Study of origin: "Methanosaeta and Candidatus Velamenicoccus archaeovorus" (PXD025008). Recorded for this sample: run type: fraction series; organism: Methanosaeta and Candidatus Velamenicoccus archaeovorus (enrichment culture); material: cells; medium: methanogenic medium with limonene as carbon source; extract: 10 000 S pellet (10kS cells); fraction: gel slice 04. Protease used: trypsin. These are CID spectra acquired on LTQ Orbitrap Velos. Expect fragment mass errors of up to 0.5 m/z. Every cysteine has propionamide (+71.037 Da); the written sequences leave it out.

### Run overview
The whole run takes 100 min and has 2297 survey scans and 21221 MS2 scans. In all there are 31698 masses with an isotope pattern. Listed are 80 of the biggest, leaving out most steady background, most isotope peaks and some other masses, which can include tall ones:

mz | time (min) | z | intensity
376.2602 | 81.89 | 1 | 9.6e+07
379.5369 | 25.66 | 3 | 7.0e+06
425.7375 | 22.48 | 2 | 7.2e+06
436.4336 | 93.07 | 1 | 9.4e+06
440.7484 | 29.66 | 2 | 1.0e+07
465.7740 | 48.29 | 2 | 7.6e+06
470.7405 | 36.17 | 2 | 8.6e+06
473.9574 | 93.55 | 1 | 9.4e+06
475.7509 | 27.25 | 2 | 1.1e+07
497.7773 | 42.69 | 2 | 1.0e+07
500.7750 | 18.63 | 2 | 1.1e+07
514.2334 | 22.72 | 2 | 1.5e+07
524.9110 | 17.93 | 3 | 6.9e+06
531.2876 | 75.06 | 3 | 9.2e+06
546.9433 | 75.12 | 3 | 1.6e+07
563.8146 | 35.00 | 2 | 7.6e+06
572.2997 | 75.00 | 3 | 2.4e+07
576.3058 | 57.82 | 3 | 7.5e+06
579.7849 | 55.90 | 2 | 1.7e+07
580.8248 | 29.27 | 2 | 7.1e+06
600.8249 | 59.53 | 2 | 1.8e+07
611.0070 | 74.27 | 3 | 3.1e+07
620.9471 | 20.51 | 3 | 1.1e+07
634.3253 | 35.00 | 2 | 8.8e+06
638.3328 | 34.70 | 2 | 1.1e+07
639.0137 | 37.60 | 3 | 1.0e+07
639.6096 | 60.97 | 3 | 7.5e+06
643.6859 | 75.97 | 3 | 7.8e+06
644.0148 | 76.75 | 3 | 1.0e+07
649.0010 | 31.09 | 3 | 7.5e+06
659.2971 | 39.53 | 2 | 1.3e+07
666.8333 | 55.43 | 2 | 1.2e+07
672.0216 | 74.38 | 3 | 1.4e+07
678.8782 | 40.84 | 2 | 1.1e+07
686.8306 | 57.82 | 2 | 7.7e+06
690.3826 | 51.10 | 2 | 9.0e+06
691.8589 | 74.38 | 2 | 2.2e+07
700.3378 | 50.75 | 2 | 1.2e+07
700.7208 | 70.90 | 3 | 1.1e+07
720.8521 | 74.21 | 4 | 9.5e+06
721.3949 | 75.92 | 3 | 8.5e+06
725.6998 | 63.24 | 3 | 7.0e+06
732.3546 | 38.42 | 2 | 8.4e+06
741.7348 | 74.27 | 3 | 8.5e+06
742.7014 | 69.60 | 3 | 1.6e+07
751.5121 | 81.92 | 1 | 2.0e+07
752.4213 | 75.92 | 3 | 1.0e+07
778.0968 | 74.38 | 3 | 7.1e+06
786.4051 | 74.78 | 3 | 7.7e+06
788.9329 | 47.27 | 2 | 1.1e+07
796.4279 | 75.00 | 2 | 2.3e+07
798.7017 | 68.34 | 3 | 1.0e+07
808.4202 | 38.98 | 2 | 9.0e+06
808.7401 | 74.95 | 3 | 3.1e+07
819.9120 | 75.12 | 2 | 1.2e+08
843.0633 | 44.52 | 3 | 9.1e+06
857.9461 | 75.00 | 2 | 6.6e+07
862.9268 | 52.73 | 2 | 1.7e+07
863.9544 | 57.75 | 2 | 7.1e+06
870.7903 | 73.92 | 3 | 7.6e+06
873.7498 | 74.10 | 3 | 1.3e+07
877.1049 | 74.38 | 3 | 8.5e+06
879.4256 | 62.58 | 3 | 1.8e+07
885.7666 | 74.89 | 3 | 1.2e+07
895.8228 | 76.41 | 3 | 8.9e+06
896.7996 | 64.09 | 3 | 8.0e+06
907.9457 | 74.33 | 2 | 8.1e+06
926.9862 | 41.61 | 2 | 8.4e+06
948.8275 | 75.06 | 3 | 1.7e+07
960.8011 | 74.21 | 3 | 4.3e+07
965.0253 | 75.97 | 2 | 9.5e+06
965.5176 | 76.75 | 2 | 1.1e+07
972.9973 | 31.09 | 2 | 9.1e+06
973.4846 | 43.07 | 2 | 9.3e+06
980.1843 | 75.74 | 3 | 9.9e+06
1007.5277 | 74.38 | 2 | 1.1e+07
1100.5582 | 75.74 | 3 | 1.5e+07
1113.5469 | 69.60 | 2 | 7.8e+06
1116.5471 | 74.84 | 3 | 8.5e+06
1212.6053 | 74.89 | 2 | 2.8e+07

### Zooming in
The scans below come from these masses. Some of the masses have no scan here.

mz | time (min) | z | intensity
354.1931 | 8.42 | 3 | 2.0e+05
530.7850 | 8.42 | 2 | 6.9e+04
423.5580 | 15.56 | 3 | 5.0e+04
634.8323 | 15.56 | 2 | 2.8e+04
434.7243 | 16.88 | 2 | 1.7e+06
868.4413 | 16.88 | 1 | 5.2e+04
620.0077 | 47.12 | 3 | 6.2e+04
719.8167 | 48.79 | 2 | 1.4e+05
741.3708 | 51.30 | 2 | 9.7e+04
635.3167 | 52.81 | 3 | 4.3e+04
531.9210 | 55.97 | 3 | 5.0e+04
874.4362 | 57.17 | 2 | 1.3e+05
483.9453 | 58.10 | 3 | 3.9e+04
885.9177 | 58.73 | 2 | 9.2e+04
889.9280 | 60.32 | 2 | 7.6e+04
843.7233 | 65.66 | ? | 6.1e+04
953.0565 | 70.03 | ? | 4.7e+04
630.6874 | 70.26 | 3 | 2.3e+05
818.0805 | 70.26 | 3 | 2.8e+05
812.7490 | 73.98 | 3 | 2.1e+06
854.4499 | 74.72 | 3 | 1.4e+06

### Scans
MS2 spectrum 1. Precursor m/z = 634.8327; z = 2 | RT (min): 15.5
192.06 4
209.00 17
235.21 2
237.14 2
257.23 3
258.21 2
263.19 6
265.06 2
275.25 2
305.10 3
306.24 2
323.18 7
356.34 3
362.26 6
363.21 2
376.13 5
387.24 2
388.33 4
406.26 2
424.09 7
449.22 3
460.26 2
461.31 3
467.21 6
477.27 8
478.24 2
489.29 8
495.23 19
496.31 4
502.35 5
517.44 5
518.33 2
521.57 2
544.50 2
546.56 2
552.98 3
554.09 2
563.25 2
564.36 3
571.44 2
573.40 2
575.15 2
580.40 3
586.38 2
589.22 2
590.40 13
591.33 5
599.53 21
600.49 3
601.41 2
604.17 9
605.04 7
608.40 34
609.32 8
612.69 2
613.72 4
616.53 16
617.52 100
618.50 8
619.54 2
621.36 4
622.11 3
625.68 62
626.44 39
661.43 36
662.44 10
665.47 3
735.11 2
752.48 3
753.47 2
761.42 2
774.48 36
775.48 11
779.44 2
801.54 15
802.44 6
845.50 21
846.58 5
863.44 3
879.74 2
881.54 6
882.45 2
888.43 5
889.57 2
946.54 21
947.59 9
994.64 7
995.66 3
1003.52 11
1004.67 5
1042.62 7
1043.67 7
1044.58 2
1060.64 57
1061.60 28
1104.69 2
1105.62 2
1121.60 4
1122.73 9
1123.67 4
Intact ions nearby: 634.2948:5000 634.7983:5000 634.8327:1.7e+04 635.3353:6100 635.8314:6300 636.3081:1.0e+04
Interpretation: AHNTAIGSEIQK
Reliability: almost certain
Identified fragments:
275.25 y2
388.33 y3
517.44 y4
604.17 y5
661.43 y6
774.48 y7
845.50 y8
946.54 y9
1060.64 y10
599.53 y11^2
209.00 b2
323.18 b3
495.23 b5
608.40 b6
665.47 b7
752.48 b8
881.54 b9
994.64 b10
1122.73 b11
257.23 y2-H2O
586.38 y5-H2O
1042.62 y10-H2O
305.10 b3-H2O
406.26 b4-H2O
477.27 b5-H2O
863.44 b9-H2O
1105.62 b11-NH3
467.21 a5
580.40 a6
590.40 b6-H2O or y11-H2O^2
625.68 precursor-H2O^2
496.31 b5 M+1
518.33 y4 M+1
609.32 b6 M+1
662.44 y6 M+1
753.47 b8 M+1
775.48 y7 M+1
846.58 y8 M+1
882.45 b9 M+1
947.59 y9 M+1
995.66 b10 M+1
1061.60 y10 M+1
1123.67 b11 M+1

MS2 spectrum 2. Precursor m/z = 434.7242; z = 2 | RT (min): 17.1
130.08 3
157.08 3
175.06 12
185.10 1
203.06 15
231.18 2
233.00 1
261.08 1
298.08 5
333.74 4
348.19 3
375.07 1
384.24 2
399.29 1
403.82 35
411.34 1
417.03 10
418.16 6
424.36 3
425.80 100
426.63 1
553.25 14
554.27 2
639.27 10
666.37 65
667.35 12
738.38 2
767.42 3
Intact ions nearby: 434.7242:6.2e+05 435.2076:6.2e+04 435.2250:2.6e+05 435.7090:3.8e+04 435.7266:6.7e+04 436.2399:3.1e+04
Interpretation: TTIENYK
Reliability: almost certain
Identified fragments:
424.36 y3
553.25 y4
666.37 y5
333.74 y5^2
767.42 y6
203.06 b2
130.08 y1-NH3
185.10 b2-H2O
298.08 b3-H2O
175.06 a2
425.80 precursor-H2O^2
554.27 y4 M+1
667.35 y5 M+1

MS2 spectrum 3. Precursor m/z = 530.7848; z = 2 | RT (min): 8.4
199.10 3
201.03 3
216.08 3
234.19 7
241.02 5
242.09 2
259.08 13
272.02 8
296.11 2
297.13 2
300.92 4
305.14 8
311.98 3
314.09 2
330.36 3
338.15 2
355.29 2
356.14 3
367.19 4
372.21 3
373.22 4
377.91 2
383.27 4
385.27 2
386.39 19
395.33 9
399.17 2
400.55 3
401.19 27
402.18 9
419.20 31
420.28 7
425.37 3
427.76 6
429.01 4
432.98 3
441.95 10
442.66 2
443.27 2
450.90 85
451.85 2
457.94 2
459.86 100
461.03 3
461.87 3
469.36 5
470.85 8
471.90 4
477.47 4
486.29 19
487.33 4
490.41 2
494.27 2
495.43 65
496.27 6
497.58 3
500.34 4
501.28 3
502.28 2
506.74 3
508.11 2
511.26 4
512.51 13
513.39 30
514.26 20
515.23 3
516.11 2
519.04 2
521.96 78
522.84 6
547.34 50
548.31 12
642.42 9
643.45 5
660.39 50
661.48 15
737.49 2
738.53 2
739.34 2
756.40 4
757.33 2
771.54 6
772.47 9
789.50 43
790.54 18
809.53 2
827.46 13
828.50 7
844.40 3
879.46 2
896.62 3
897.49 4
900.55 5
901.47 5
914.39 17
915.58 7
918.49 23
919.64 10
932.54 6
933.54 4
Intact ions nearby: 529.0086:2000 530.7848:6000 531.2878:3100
Interpretation: AAEEIKNASK
Reliability: almost certain
Identified fragments:
234.19 y2
305.14 y3
419.20 y4
547.34 y5
660.39 y6
789.50 y7
395.33 y7^2
918.49 y8
459.86 y8^2
495.43 y9^2
272.02 b3
401.19 b4
514.26 b5
756.40 b7
827.46 b8
914.39 b9
771.54 y7-H2O
772.47 y7-NH3
386.39 y7-H2O^2
900.55 y8-H2O
901.47 y8-NH3
450.90 y8-H2O^2
739.34 b7-NH3
897.49 b9-NH3
373.22 a4
486.29 a5 or y9-H2O^2
642.42 b6 or y6-H2O
521.96 precursor-H2O^2
420.28 y4 M+1
515.23 b5 M+1
548.31 y5 M+1
661.48 y6 M+1
757.33 b7 M+1
790.54 y7 M+1
828.50 b8 M+1
915.58 b9 M+1
919.64 y8 M+1

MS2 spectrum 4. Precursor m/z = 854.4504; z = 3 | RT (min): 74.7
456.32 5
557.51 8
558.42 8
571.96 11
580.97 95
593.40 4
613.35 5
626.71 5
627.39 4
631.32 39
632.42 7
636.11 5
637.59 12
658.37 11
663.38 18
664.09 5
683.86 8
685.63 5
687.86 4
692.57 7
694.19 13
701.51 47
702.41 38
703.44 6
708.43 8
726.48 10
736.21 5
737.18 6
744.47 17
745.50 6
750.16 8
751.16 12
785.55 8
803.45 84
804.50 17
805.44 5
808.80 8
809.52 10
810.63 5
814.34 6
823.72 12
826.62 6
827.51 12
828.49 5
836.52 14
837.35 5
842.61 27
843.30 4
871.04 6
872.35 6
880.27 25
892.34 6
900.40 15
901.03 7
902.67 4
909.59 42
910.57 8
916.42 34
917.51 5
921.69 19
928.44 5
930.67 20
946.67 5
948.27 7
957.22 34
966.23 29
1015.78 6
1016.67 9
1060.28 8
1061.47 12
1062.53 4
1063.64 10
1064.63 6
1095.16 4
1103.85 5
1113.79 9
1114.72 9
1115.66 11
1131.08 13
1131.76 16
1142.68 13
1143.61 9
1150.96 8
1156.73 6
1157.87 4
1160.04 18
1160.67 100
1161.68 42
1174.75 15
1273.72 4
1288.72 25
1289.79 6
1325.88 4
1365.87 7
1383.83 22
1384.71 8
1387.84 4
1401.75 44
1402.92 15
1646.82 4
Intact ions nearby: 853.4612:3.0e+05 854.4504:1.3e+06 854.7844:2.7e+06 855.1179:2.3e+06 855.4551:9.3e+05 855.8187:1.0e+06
Interpretation: IELSSTLTTDINLPFITADNTGPK
Reliability: almost certain
Identified fragments:
631.32 y6
702.41 y7
803.45 y8
916.42 y9
1063.64 y10
1160.67 y11
580.97 y11^2
1273.72 y12
637.59 y12^2
1387.84 y13
751.16 y14^2
909.59 y17^2
1016.67 y19^2
1060.28 y20^2
1103.85 y21^2
744.47 b7
946.67 b9
1061.47 b10
1174.75 b11
1288.72 b12
1401.75 b13
701.51 b13^2
750.16 b14^2
823.72 b15^2
880.27 b16^2
930.67 b17^2
1131.08 b21^2
1142.68 y11-H2O
726.48 b7-H2O
827.51 b8-H2O
1156.73 b11-H2O
1383.83 b13-H2O
692.57 b13-H2O^2
871.04 b16-H2O^2
921.69 b17-H2O^2
957.22 b18-H2O^2 or y18-H2O^2
966.23 y18^2 or b18^2
1160.04 y22^2 or b22^2
632.42 y6 M+1
703.44 y7 M+1
745.50 b7 M+1
804.50 y8 M+1
828.49 b8-H2O M+1
917.51 y9 M+1
1062.53 b10 M+1
1064.63 y10 M+1
1157.87 b11-H2O M+1
1161.68 y11 M+1
1289.79 b12 M+1
1384.71 b13-H2O M+1
1402.92 b13 M+1

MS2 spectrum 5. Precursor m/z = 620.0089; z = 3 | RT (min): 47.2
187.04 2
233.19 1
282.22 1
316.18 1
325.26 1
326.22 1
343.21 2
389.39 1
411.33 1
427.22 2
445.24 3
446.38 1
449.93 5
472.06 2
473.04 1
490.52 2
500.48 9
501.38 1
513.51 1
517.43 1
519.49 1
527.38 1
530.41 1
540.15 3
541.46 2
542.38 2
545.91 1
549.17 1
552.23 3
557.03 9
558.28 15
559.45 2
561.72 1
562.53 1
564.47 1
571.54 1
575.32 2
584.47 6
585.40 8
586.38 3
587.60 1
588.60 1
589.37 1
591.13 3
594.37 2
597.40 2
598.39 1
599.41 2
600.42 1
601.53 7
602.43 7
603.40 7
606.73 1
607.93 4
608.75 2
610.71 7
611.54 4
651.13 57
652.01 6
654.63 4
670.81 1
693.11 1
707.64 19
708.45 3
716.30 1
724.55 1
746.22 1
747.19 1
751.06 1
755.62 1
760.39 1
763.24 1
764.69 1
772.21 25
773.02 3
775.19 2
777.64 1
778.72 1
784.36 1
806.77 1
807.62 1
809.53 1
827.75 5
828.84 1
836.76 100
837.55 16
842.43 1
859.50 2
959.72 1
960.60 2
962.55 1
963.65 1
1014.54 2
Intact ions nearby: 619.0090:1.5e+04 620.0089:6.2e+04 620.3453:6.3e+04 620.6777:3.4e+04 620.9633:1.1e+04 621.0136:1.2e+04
Interpretation: SVEELGMITGQKPVITR
Reliability: almost certain
Identified fragments:
585.40 y5
449.93 y8^2
557.03 y10^2
651.13 y12^2
707.64 y13^2
772.21 y14^2
836.76 y15^2
591.13 y16^3
445.24 b4
558.28 b5
597.40 b6-H2O
500.48 y9^2 or b10-H2O^2
446.38 b4 M+1
559.45 b5 M+1
586.38 y5 M+1

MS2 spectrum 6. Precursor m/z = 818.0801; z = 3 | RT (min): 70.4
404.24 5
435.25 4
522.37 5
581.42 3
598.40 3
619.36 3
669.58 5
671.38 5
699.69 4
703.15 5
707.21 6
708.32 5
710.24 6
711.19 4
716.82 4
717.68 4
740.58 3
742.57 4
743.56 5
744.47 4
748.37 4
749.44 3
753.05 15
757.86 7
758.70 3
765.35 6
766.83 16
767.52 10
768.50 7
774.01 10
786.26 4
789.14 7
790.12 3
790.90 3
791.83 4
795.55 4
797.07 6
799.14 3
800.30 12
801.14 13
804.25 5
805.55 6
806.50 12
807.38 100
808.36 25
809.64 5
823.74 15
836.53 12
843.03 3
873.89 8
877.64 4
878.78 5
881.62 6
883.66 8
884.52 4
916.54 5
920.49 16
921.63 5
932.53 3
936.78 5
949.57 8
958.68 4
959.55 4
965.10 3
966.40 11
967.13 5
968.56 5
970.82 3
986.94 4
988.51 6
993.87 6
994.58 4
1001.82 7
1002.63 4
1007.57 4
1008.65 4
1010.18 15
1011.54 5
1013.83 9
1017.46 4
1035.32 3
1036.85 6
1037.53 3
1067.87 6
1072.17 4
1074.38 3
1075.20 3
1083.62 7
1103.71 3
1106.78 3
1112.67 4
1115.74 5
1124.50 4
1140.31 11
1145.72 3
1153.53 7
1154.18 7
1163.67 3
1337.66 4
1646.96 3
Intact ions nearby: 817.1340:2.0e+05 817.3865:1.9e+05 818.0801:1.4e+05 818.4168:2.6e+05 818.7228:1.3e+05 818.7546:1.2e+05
Interpretation: KQLLDAVLSFSSDQLPEDM[Oxidation]ATK
Reliability: almost certain
Identified fragments:
710.24 y6
807.38 y7
920.49 y8
1163.67 y10
1337.66 y12
843.03 y15^2
598.40 b5
881.62 b8
968.56 b9
1115.74 b10
766.83 b14^2
823.74 b15^2
883.66 y16-H2O^2
808.36 y7 M+1
921.63 y8 M+1

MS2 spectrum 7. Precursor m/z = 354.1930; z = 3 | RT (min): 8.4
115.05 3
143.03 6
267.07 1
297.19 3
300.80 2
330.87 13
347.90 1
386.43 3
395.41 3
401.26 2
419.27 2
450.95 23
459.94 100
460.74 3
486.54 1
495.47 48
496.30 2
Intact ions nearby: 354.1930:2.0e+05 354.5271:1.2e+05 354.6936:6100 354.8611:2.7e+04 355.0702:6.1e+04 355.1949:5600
Same neutral mass as scan 3, at another charge and at about the same time. Recurring here: that scan's y4, y7^2, y8^2 and y9^2.
Interpretation: AAEEIKNASK
Reliability: almost certain
Identified fragments:
419.27 y4
395.41 y7^2
459.94 y8^2
495.47 y9^2
143.03 b2
386.43 y7-H2O^2
450.95 y8-H2O^2
115.05 a2
330.87 y6^2 or y9^3

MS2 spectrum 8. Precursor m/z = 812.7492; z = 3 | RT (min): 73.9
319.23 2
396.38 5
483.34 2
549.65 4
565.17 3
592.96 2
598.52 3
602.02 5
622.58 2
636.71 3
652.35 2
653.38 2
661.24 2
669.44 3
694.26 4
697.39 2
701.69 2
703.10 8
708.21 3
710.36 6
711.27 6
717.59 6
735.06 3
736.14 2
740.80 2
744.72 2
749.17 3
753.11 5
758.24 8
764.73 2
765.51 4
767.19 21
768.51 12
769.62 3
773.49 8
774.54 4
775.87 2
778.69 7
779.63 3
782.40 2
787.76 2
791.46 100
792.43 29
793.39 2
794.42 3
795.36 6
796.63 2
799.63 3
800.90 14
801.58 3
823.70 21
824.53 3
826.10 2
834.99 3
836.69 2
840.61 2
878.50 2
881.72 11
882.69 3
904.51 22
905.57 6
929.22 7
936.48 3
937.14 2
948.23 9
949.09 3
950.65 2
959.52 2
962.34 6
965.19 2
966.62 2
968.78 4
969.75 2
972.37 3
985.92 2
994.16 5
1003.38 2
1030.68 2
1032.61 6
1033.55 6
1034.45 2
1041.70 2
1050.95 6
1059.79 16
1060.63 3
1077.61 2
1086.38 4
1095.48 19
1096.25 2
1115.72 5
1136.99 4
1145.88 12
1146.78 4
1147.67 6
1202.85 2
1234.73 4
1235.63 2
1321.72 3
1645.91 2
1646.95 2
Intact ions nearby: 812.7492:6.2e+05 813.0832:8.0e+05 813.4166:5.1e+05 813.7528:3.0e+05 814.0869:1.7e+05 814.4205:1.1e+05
Compared with scan 6, the neutral mass is about 15.99 Da lighter. Shared peaks include scan 6's b5, b8, b10, b14^2 and b15^2. Moved by the same mass, divided by the ion's charge: that scan's y7 to 791.46, y8 to 904.51, y10 to 1147.67, y12 to 1321.72, y15^2 to 834.99.
Interpretation: KQLLDAVLSFSSDQLPEDMATK
Reliability: almost certain
Identified fragments:
319.23 y3
791.46 y7
904.51 y8
1032.61 y9
1147.67 y10
1234.73 y11
1321.72 y12
735.06 y13^2
834.99 y15^2
483.34 b4
598.52 b5
669.44 b6
768.51 b7
881.72 b8
1115.72 b10
1202.85 b11
602.02 b11^2
703.10 b13^2
767.19 b14^2
1645.91 b15
823.70 b15^2
994.16 b18^2
1059.79 b19^2
1095.48 b20^2
773.49 y7-H2O
950.65 b9-H2O
758.24 b14-H2O^2
1145.88 b21^2 or y21-H2O^2
769.62 b7 M+1
774.54 y7-H2O M+1
792.43 y7 M+1
882.69 b8 M+1
905.57 y8 M+1
1235.63 y11 M+1

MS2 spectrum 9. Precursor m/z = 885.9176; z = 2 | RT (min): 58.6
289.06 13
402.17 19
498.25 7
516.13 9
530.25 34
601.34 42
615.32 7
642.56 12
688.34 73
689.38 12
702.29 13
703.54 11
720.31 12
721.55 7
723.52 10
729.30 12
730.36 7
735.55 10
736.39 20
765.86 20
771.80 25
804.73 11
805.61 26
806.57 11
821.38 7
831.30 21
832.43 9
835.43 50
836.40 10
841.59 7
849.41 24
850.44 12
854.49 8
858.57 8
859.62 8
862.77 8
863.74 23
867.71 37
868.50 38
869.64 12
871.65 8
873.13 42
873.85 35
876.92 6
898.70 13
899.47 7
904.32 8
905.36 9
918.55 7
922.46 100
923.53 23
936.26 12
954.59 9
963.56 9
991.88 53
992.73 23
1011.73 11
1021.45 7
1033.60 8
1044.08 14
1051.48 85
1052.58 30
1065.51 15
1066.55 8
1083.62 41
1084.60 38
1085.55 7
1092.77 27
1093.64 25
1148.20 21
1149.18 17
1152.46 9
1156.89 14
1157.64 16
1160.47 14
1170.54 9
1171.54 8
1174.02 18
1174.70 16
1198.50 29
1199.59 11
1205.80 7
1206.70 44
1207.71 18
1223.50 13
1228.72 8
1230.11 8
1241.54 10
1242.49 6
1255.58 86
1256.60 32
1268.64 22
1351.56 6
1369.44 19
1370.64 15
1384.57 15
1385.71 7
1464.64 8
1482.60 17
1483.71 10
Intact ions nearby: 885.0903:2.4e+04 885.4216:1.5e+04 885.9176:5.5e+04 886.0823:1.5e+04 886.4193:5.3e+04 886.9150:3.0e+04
Interpretation: LDASEGFESFSAQINR
Reliability: almost certain
Identified fragments:
289.06 y2
402.17 y3
530.25 y4
601.34 y5
688.34 y6
835.43 y7
922.46 y8
1051.48 y9
1198.50 y10
1255.58 y11
1384.57 y12
736.39 y13^2
771.80 y14^2
516.13 b5
720.31 b7
849.41 b8
936.26 b9
1170.54 b11
1241.54 b12
1369.44 b13
1482.60 b14
498.25 b5-H2O
702.29 b7-H2O
831.30 b8-H2O
1065.51 b10-H2O
1152.46 b11-H2O
1223.50 b12-H2O
1351.56 b13-H2O
1464.64 b14-H2O
821.38 a8
876.92 precursor-H2O^2
689.38 y6 M+1
832.43 b8-H2O M+1
836.40 y7 M+1
850.44 b8 M+1
923.53 y8 M+1
1052.58 y9 M+1
1066.55 b10-H2O M+1
1171.54 b11 M+1
1199.59 y10 M+1
1242.49 b12 M+1
1256.60 y11 M+1
1385.71 y12 M+1
1483.71 b14 M+1

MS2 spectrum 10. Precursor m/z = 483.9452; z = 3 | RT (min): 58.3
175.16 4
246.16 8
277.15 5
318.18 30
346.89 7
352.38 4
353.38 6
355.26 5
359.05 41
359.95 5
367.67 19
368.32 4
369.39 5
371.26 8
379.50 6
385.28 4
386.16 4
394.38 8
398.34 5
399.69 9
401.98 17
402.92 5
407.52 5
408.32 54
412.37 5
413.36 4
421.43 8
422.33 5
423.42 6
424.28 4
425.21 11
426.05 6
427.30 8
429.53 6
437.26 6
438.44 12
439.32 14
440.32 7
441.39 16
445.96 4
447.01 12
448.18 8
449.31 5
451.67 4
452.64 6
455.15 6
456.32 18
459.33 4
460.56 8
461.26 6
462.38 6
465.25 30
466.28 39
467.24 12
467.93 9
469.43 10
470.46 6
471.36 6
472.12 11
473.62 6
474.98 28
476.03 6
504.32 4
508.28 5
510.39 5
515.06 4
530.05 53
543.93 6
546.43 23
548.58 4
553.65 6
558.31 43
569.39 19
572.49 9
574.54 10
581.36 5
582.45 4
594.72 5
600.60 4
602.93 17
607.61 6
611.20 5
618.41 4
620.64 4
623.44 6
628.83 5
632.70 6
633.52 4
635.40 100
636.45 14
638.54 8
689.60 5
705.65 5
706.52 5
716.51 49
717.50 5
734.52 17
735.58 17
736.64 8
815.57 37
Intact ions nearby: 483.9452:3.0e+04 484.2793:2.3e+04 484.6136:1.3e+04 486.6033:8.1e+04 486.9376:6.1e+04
Interpretation: KINAAAFVFEIAR
Reliability: almost certain
Identified fragments:
175.16 y1
246.16 y2
635.40 y5
318.18 y5^2
734.52 y6
367.67 y6^2
441.39 y7^2
427.30 b4
569.39 b6
716.51 b7
359.05 b7^2
815.57 b8
408.32 b8^2
546.43 b10^2
602.93 b11^2
638.54 b12^2
467.93 y8-H2O^2
636.45 y5 M+1

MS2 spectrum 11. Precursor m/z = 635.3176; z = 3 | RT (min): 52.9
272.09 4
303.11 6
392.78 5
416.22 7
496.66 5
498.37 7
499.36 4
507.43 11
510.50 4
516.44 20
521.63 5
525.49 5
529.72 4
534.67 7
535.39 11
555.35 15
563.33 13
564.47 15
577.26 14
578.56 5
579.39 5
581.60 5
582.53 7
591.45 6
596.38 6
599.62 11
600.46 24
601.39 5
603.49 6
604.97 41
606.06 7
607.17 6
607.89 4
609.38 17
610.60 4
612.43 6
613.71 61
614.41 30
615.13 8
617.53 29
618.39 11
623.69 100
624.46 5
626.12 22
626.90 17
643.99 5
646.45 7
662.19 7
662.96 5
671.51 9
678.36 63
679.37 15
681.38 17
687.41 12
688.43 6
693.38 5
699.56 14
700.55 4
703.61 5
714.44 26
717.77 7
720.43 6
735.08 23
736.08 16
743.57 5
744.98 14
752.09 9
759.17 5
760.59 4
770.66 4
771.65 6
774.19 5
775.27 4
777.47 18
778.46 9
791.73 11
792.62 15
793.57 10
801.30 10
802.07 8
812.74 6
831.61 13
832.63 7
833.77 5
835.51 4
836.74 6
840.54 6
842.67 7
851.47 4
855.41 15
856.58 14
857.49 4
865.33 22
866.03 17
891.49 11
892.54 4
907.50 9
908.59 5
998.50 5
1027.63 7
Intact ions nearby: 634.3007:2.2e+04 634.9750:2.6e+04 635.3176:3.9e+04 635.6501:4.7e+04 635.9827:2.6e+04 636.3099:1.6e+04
Interpretation: SHDIFSPAGTNVDFIQR
Reliability: almost certain
Identified fragments:
303.11 y2
416.22 y3
563.33 y4
678.36 y5
777.47 y6
891.49 y7
609.38 y11^2
687.41 b6
855.41 b8
507.43 b10^2
564.47 b11^2
613.71 b12^2
671.51 b13^2
744.98 b14^2
801.30 b15^2
865.33 b16^2
555.35 b11-H2O^2
604.97 b12-H2O^2
792.62 b15-H2O^2
679.37 y5 M+1
688.43 b6 M+1
778.46 y6 M+1
892.54 y7 M+1

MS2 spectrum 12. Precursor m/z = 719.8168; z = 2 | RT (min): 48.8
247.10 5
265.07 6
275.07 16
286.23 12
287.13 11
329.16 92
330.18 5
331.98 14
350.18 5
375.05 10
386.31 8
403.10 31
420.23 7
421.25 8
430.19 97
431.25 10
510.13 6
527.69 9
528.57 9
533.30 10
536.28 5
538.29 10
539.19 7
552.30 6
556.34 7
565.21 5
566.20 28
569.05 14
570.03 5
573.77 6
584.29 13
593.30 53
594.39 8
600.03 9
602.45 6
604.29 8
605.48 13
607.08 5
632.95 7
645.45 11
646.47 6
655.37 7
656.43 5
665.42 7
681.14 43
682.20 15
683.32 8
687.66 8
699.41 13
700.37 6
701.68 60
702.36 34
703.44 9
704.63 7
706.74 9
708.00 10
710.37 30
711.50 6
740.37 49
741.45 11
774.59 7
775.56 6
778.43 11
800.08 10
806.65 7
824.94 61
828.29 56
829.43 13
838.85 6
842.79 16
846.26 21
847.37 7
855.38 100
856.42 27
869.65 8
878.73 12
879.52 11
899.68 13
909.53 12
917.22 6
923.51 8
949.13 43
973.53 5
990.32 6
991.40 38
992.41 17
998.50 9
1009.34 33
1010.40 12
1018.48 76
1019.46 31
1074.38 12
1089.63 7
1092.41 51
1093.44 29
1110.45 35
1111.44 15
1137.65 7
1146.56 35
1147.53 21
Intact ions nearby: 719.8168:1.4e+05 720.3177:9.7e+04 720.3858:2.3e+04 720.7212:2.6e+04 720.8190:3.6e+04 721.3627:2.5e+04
Interpretation: EYGAYDFYTPGR
Reliability: almost certain
Identified fragments:
329.16 y3
430.19 y4
593.30 y5
740.37 y6
855.38 y7
1018.48 y8
1089.63 y9
1146.56 y10
573.77 y10^2
655.37 y11^2
350.18 b3
421.25 b4
584.29 b5
846.26 b7
1009.34 b8
1110.45 b9
275.07 b2-H2O
403.10 b4-H2O
566.20 b5-H2O
828.29 b7-H2O
991.40 b8-H2O
1092.41 b9-H2O
265.07 a2
431.25 y4 M+1
594.39 y5 M+1
741.45 y6 M+1
829.43 b7-H2O M+1
847.37 b7 M+1
856.42 y7 M+1
992.41 b8-H2O M+1
1010.40 b8 M+1
1019.46 y8 M+1
1093.44 b9-H2O M+1
1111.44 b9 M+1
1147.53 y10 M+1

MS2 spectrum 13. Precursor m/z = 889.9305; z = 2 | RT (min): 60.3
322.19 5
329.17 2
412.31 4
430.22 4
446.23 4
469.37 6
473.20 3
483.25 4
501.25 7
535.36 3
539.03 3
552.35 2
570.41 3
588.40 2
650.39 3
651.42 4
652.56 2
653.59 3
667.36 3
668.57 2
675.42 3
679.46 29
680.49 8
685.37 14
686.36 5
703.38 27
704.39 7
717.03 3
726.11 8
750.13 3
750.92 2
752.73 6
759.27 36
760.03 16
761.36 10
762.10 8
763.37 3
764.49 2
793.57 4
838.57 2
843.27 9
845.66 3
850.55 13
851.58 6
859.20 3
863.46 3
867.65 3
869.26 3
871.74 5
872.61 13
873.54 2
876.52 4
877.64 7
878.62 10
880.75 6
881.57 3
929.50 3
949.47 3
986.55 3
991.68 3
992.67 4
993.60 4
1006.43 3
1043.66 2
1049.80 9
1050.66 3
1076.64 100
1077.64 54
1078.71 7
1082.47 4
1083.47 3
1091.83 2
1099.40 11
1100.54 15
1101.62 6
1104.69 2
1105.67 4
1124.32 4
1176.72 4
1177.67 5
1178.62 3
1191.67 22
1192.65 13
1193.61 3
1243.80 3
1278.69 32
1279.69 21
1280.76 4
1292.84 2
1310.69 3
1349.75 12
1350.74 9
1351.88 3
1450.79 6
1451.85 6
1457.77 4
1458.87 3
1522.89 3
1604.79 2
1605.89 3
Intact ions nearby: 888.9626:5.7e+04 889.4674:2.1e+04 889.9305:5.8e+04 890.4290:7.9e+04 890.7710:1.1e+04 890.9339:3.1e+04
Interpretation: WAATASDPEGNPLFFR
Reliability: almost certain
Identified fragments:
322.19 y2
469.37 y3
679.46 y5
793.57 y6
850.55 y7
1076.64 y9
1191.67 y10
1278.69 y11
1349.75 y12
1450.79 y13
761.36 y14^2
329.17 b3
430.22 b4
501.25 b5
588.40 b6
703.38 b7
929.50 b9
986.55 b10
1100.54 b11
1310.69 b13
1457.77 b14
1604.79 b15
412.31 b4-H2O
483.25 b5-H2O
570.41 b6-H2O
685.37 b7-H2O
1082.47 b11-H2O
680.49 y5 M+1
704.39 b7 M+1
851.58 y7 M+1
1077.64 y9 M+1
1101.62 b11 M+1
1192.65 y10 M+1
1279.69 y11 M+1
1350.74 y12 M+1
1451.85 y13 M+1
1458.87 b14 M+1
1605.89 b15 M+1

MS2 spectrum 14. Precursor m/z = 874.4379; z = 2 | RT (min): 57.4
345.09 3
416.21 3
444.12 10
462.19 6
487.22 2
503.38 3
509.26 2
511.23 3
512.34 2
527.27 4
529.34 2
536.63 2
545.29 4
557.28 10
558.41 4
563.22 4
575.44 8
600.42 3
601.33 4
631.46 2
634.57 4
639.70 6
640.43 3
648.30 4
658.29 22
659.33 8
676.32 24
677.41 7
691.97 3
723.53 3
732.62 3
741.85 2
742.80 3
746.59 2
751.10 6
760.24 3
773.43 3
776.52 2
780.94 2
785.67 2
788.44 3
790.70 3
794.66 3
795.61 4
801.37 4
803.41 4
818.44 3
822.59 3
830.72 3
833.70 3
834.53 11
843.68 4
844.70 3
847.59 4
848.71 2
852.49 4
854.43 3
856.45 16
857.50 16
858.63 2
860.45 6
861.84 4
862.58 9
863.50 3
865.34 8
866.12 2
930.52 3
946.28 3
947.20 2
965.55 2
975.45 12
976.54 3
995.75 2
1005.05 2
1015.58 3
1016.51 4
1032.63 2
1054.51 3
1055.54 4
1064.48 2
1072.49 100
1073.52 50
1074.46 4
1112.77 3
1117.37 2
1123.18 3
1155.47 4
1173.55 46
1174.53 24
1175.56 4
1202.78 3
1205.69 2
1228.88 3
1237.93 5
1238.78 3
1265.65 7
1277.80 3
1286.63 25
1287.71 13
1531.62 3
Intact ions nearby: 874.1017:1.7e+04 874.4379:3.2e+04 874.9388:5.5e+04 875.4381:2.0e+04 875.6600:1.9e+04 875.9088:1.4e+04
Interpretation: GGFTVITPN[Deamidated]GGENWVAK
Reliability: almost certain
Identified fragments:
503.38 y4
803.41 y7
975.45 y9
1072.49 y10
1173.55 y11
1286.63 y12
462.19 b5
575.44 b6
676.32 b7
773.43 b8
1054.51 y10-H2O
345.09 b4-H2O
444.12 b5-H2O
557.28 b6-H2O
658.29 b7-H2O
648.30 a7
558.41 b6-H2O M+1
659.33 b7-H2O M+1
677.41 b7 M+1
976.54 y9 M+1
1073.52 y10 M+1
1174.53 y11 M+1
1287.71 y12 M+1

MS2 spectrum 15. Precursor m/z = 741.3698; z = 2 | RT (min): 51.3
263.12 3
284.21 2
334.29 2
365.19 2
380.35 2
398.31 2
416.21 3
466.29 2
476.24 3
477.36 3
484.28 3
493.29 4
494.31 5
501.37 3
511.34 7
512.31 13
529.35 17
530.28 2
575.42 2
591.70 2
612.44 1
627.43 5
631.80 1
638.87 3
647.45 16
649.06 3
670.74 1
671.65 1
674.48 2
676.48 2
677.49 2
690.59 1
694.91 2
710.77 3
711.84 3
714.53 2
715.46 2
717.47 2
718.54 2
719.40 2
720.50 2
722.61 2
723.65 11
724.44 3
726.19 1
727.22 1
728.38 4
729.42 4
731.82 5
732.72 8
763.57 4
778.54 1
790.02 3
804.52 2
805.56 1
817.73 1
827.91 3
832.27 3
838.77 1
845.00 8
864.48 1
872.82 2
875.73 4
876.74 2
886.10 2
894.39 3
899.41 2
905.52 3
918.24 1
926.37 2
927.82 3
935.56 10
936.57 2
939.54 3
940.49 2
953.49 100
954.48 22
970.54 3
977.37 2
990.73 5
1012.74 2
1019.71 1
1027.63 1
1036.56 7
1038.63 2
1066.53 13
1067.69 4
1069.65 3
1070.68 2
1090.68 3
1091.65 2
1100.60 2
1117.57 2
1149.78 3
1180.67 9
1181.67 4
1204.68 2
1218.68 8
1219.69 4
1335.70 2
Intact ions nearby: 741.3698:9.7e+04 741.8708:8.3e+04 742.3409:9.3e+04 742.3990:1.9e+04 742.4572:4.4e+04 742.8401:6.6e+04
Interpretation: STLNLPQTDFSMK
Reliability: almost certain
Identified fragments:
365.19 y3
627.43 y5
728.38 y6
953.49 y8
477.36 y8^2
1066.53 y9
1180.67 y10
647.45 y11^2
416.21 b4
529.35 b5
970.54 b9
1117.57 b10
494.31 y4-H2O
935.56 y8-H2O
284.21 b3-H2O
398.31 b4-H2O
511.34 b5-H2O
501.37 a5
512.31 y4 or b5-NH3
530.28 b5 M+1
936.57 y8-H2O M+1
954.48 y8 M+1
1067.69 y9 M+1
1181.67 y10 M+1

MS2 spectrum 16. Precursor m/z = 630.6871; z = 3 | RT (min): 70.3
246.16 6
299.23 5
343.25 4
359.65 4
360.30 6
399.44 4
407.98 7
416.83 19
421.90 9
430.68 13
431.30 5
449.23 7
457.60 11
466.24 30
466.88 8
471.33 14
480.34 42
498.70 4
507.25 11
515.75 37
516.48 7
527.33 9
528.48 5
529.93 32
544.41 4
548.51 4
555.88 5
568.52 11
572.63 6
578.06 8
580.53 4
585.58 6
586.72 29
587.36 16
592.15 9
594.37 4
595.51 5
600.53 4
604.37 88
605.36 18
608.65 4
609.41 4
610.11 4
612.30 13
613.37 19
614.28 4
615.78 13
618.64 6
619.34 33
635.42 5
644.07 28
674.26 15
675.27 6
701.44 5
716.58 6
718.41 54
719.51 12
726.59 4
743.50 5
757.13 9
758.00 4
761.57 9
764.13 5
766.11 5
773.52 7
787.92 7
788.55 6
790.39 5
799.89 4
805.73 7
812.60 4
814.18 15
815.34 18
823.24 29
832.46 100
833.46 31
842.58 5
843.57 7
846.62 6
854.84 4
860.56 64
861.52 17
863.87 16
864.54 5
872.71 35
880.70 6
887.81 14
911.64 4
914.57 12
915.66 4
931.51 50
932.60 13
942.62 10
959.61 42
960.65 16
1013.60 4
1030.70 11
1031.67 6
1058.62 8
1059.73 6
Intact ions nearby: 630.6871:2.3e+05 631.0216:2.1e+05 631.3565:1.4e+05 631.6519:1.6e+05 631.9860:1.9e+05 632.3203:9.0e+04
Interpretation: PKHLLEIQVIDNSDIR
Reliability: highly likely
Identified fragments:
604.37 y5
832.46 y7
931.51 y8
466.24 y8^2
718.41 b6
959.61 b8
480.34 b8^2
1058.62 b9
529.93 b9^2
644.07 b11^2
942.62 b8-NH3
471.33 b8-H2O^2
586.72 b10^2 or y10^2
605.36 y5 M+1
833.46 y7 M+1
932.60 y8 M+1
960.65 b8 M+1
1059.73 b9 M+1

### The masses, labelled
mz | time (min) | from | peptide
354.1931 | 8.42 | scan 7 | AAEEIKNASK
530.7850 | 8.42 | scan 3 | AAEEIKNASK
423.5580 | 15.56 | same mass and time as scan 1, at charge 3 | AHNTAIGSEIQK
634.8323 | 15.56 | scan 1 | AHNTAIGSEIQK
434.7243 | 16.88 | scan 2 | TTIENYK
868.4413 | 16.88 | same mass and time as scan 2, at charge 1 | TTIENYK
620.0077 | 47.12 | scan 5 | SVEELGMITGQKPVITR
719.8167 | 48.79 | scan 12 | EYGAYDFYTPGR
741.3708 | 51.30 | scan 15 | STLNLPQTDFSMK
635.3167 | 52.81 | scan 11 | SHDIFSPAGTNVDFIQR
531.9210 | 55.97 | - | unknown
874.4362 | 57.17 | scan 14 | GGFTVITPN[Deamidated]GGENWVAK
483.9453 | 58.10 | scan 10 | KINAAAFVFEIAR
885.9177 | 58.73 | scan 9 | LDASEGFESFSAQINR
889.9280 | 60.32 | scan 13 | WAATASDPEGNPLFFR
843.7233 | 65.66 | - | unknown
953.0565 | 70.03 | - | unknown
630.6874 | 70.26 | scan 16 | PKHLLEIQVIDNSDIR
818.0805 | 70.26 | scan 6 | KQLLDAVLSFSSDQLPEDM[Oxidation]ATK
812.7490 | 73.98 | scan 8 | KQLLDAVLSFSSDQLPEDMATK
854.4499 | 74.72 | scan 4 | IELSSTLTTDINLPFITADNTGPK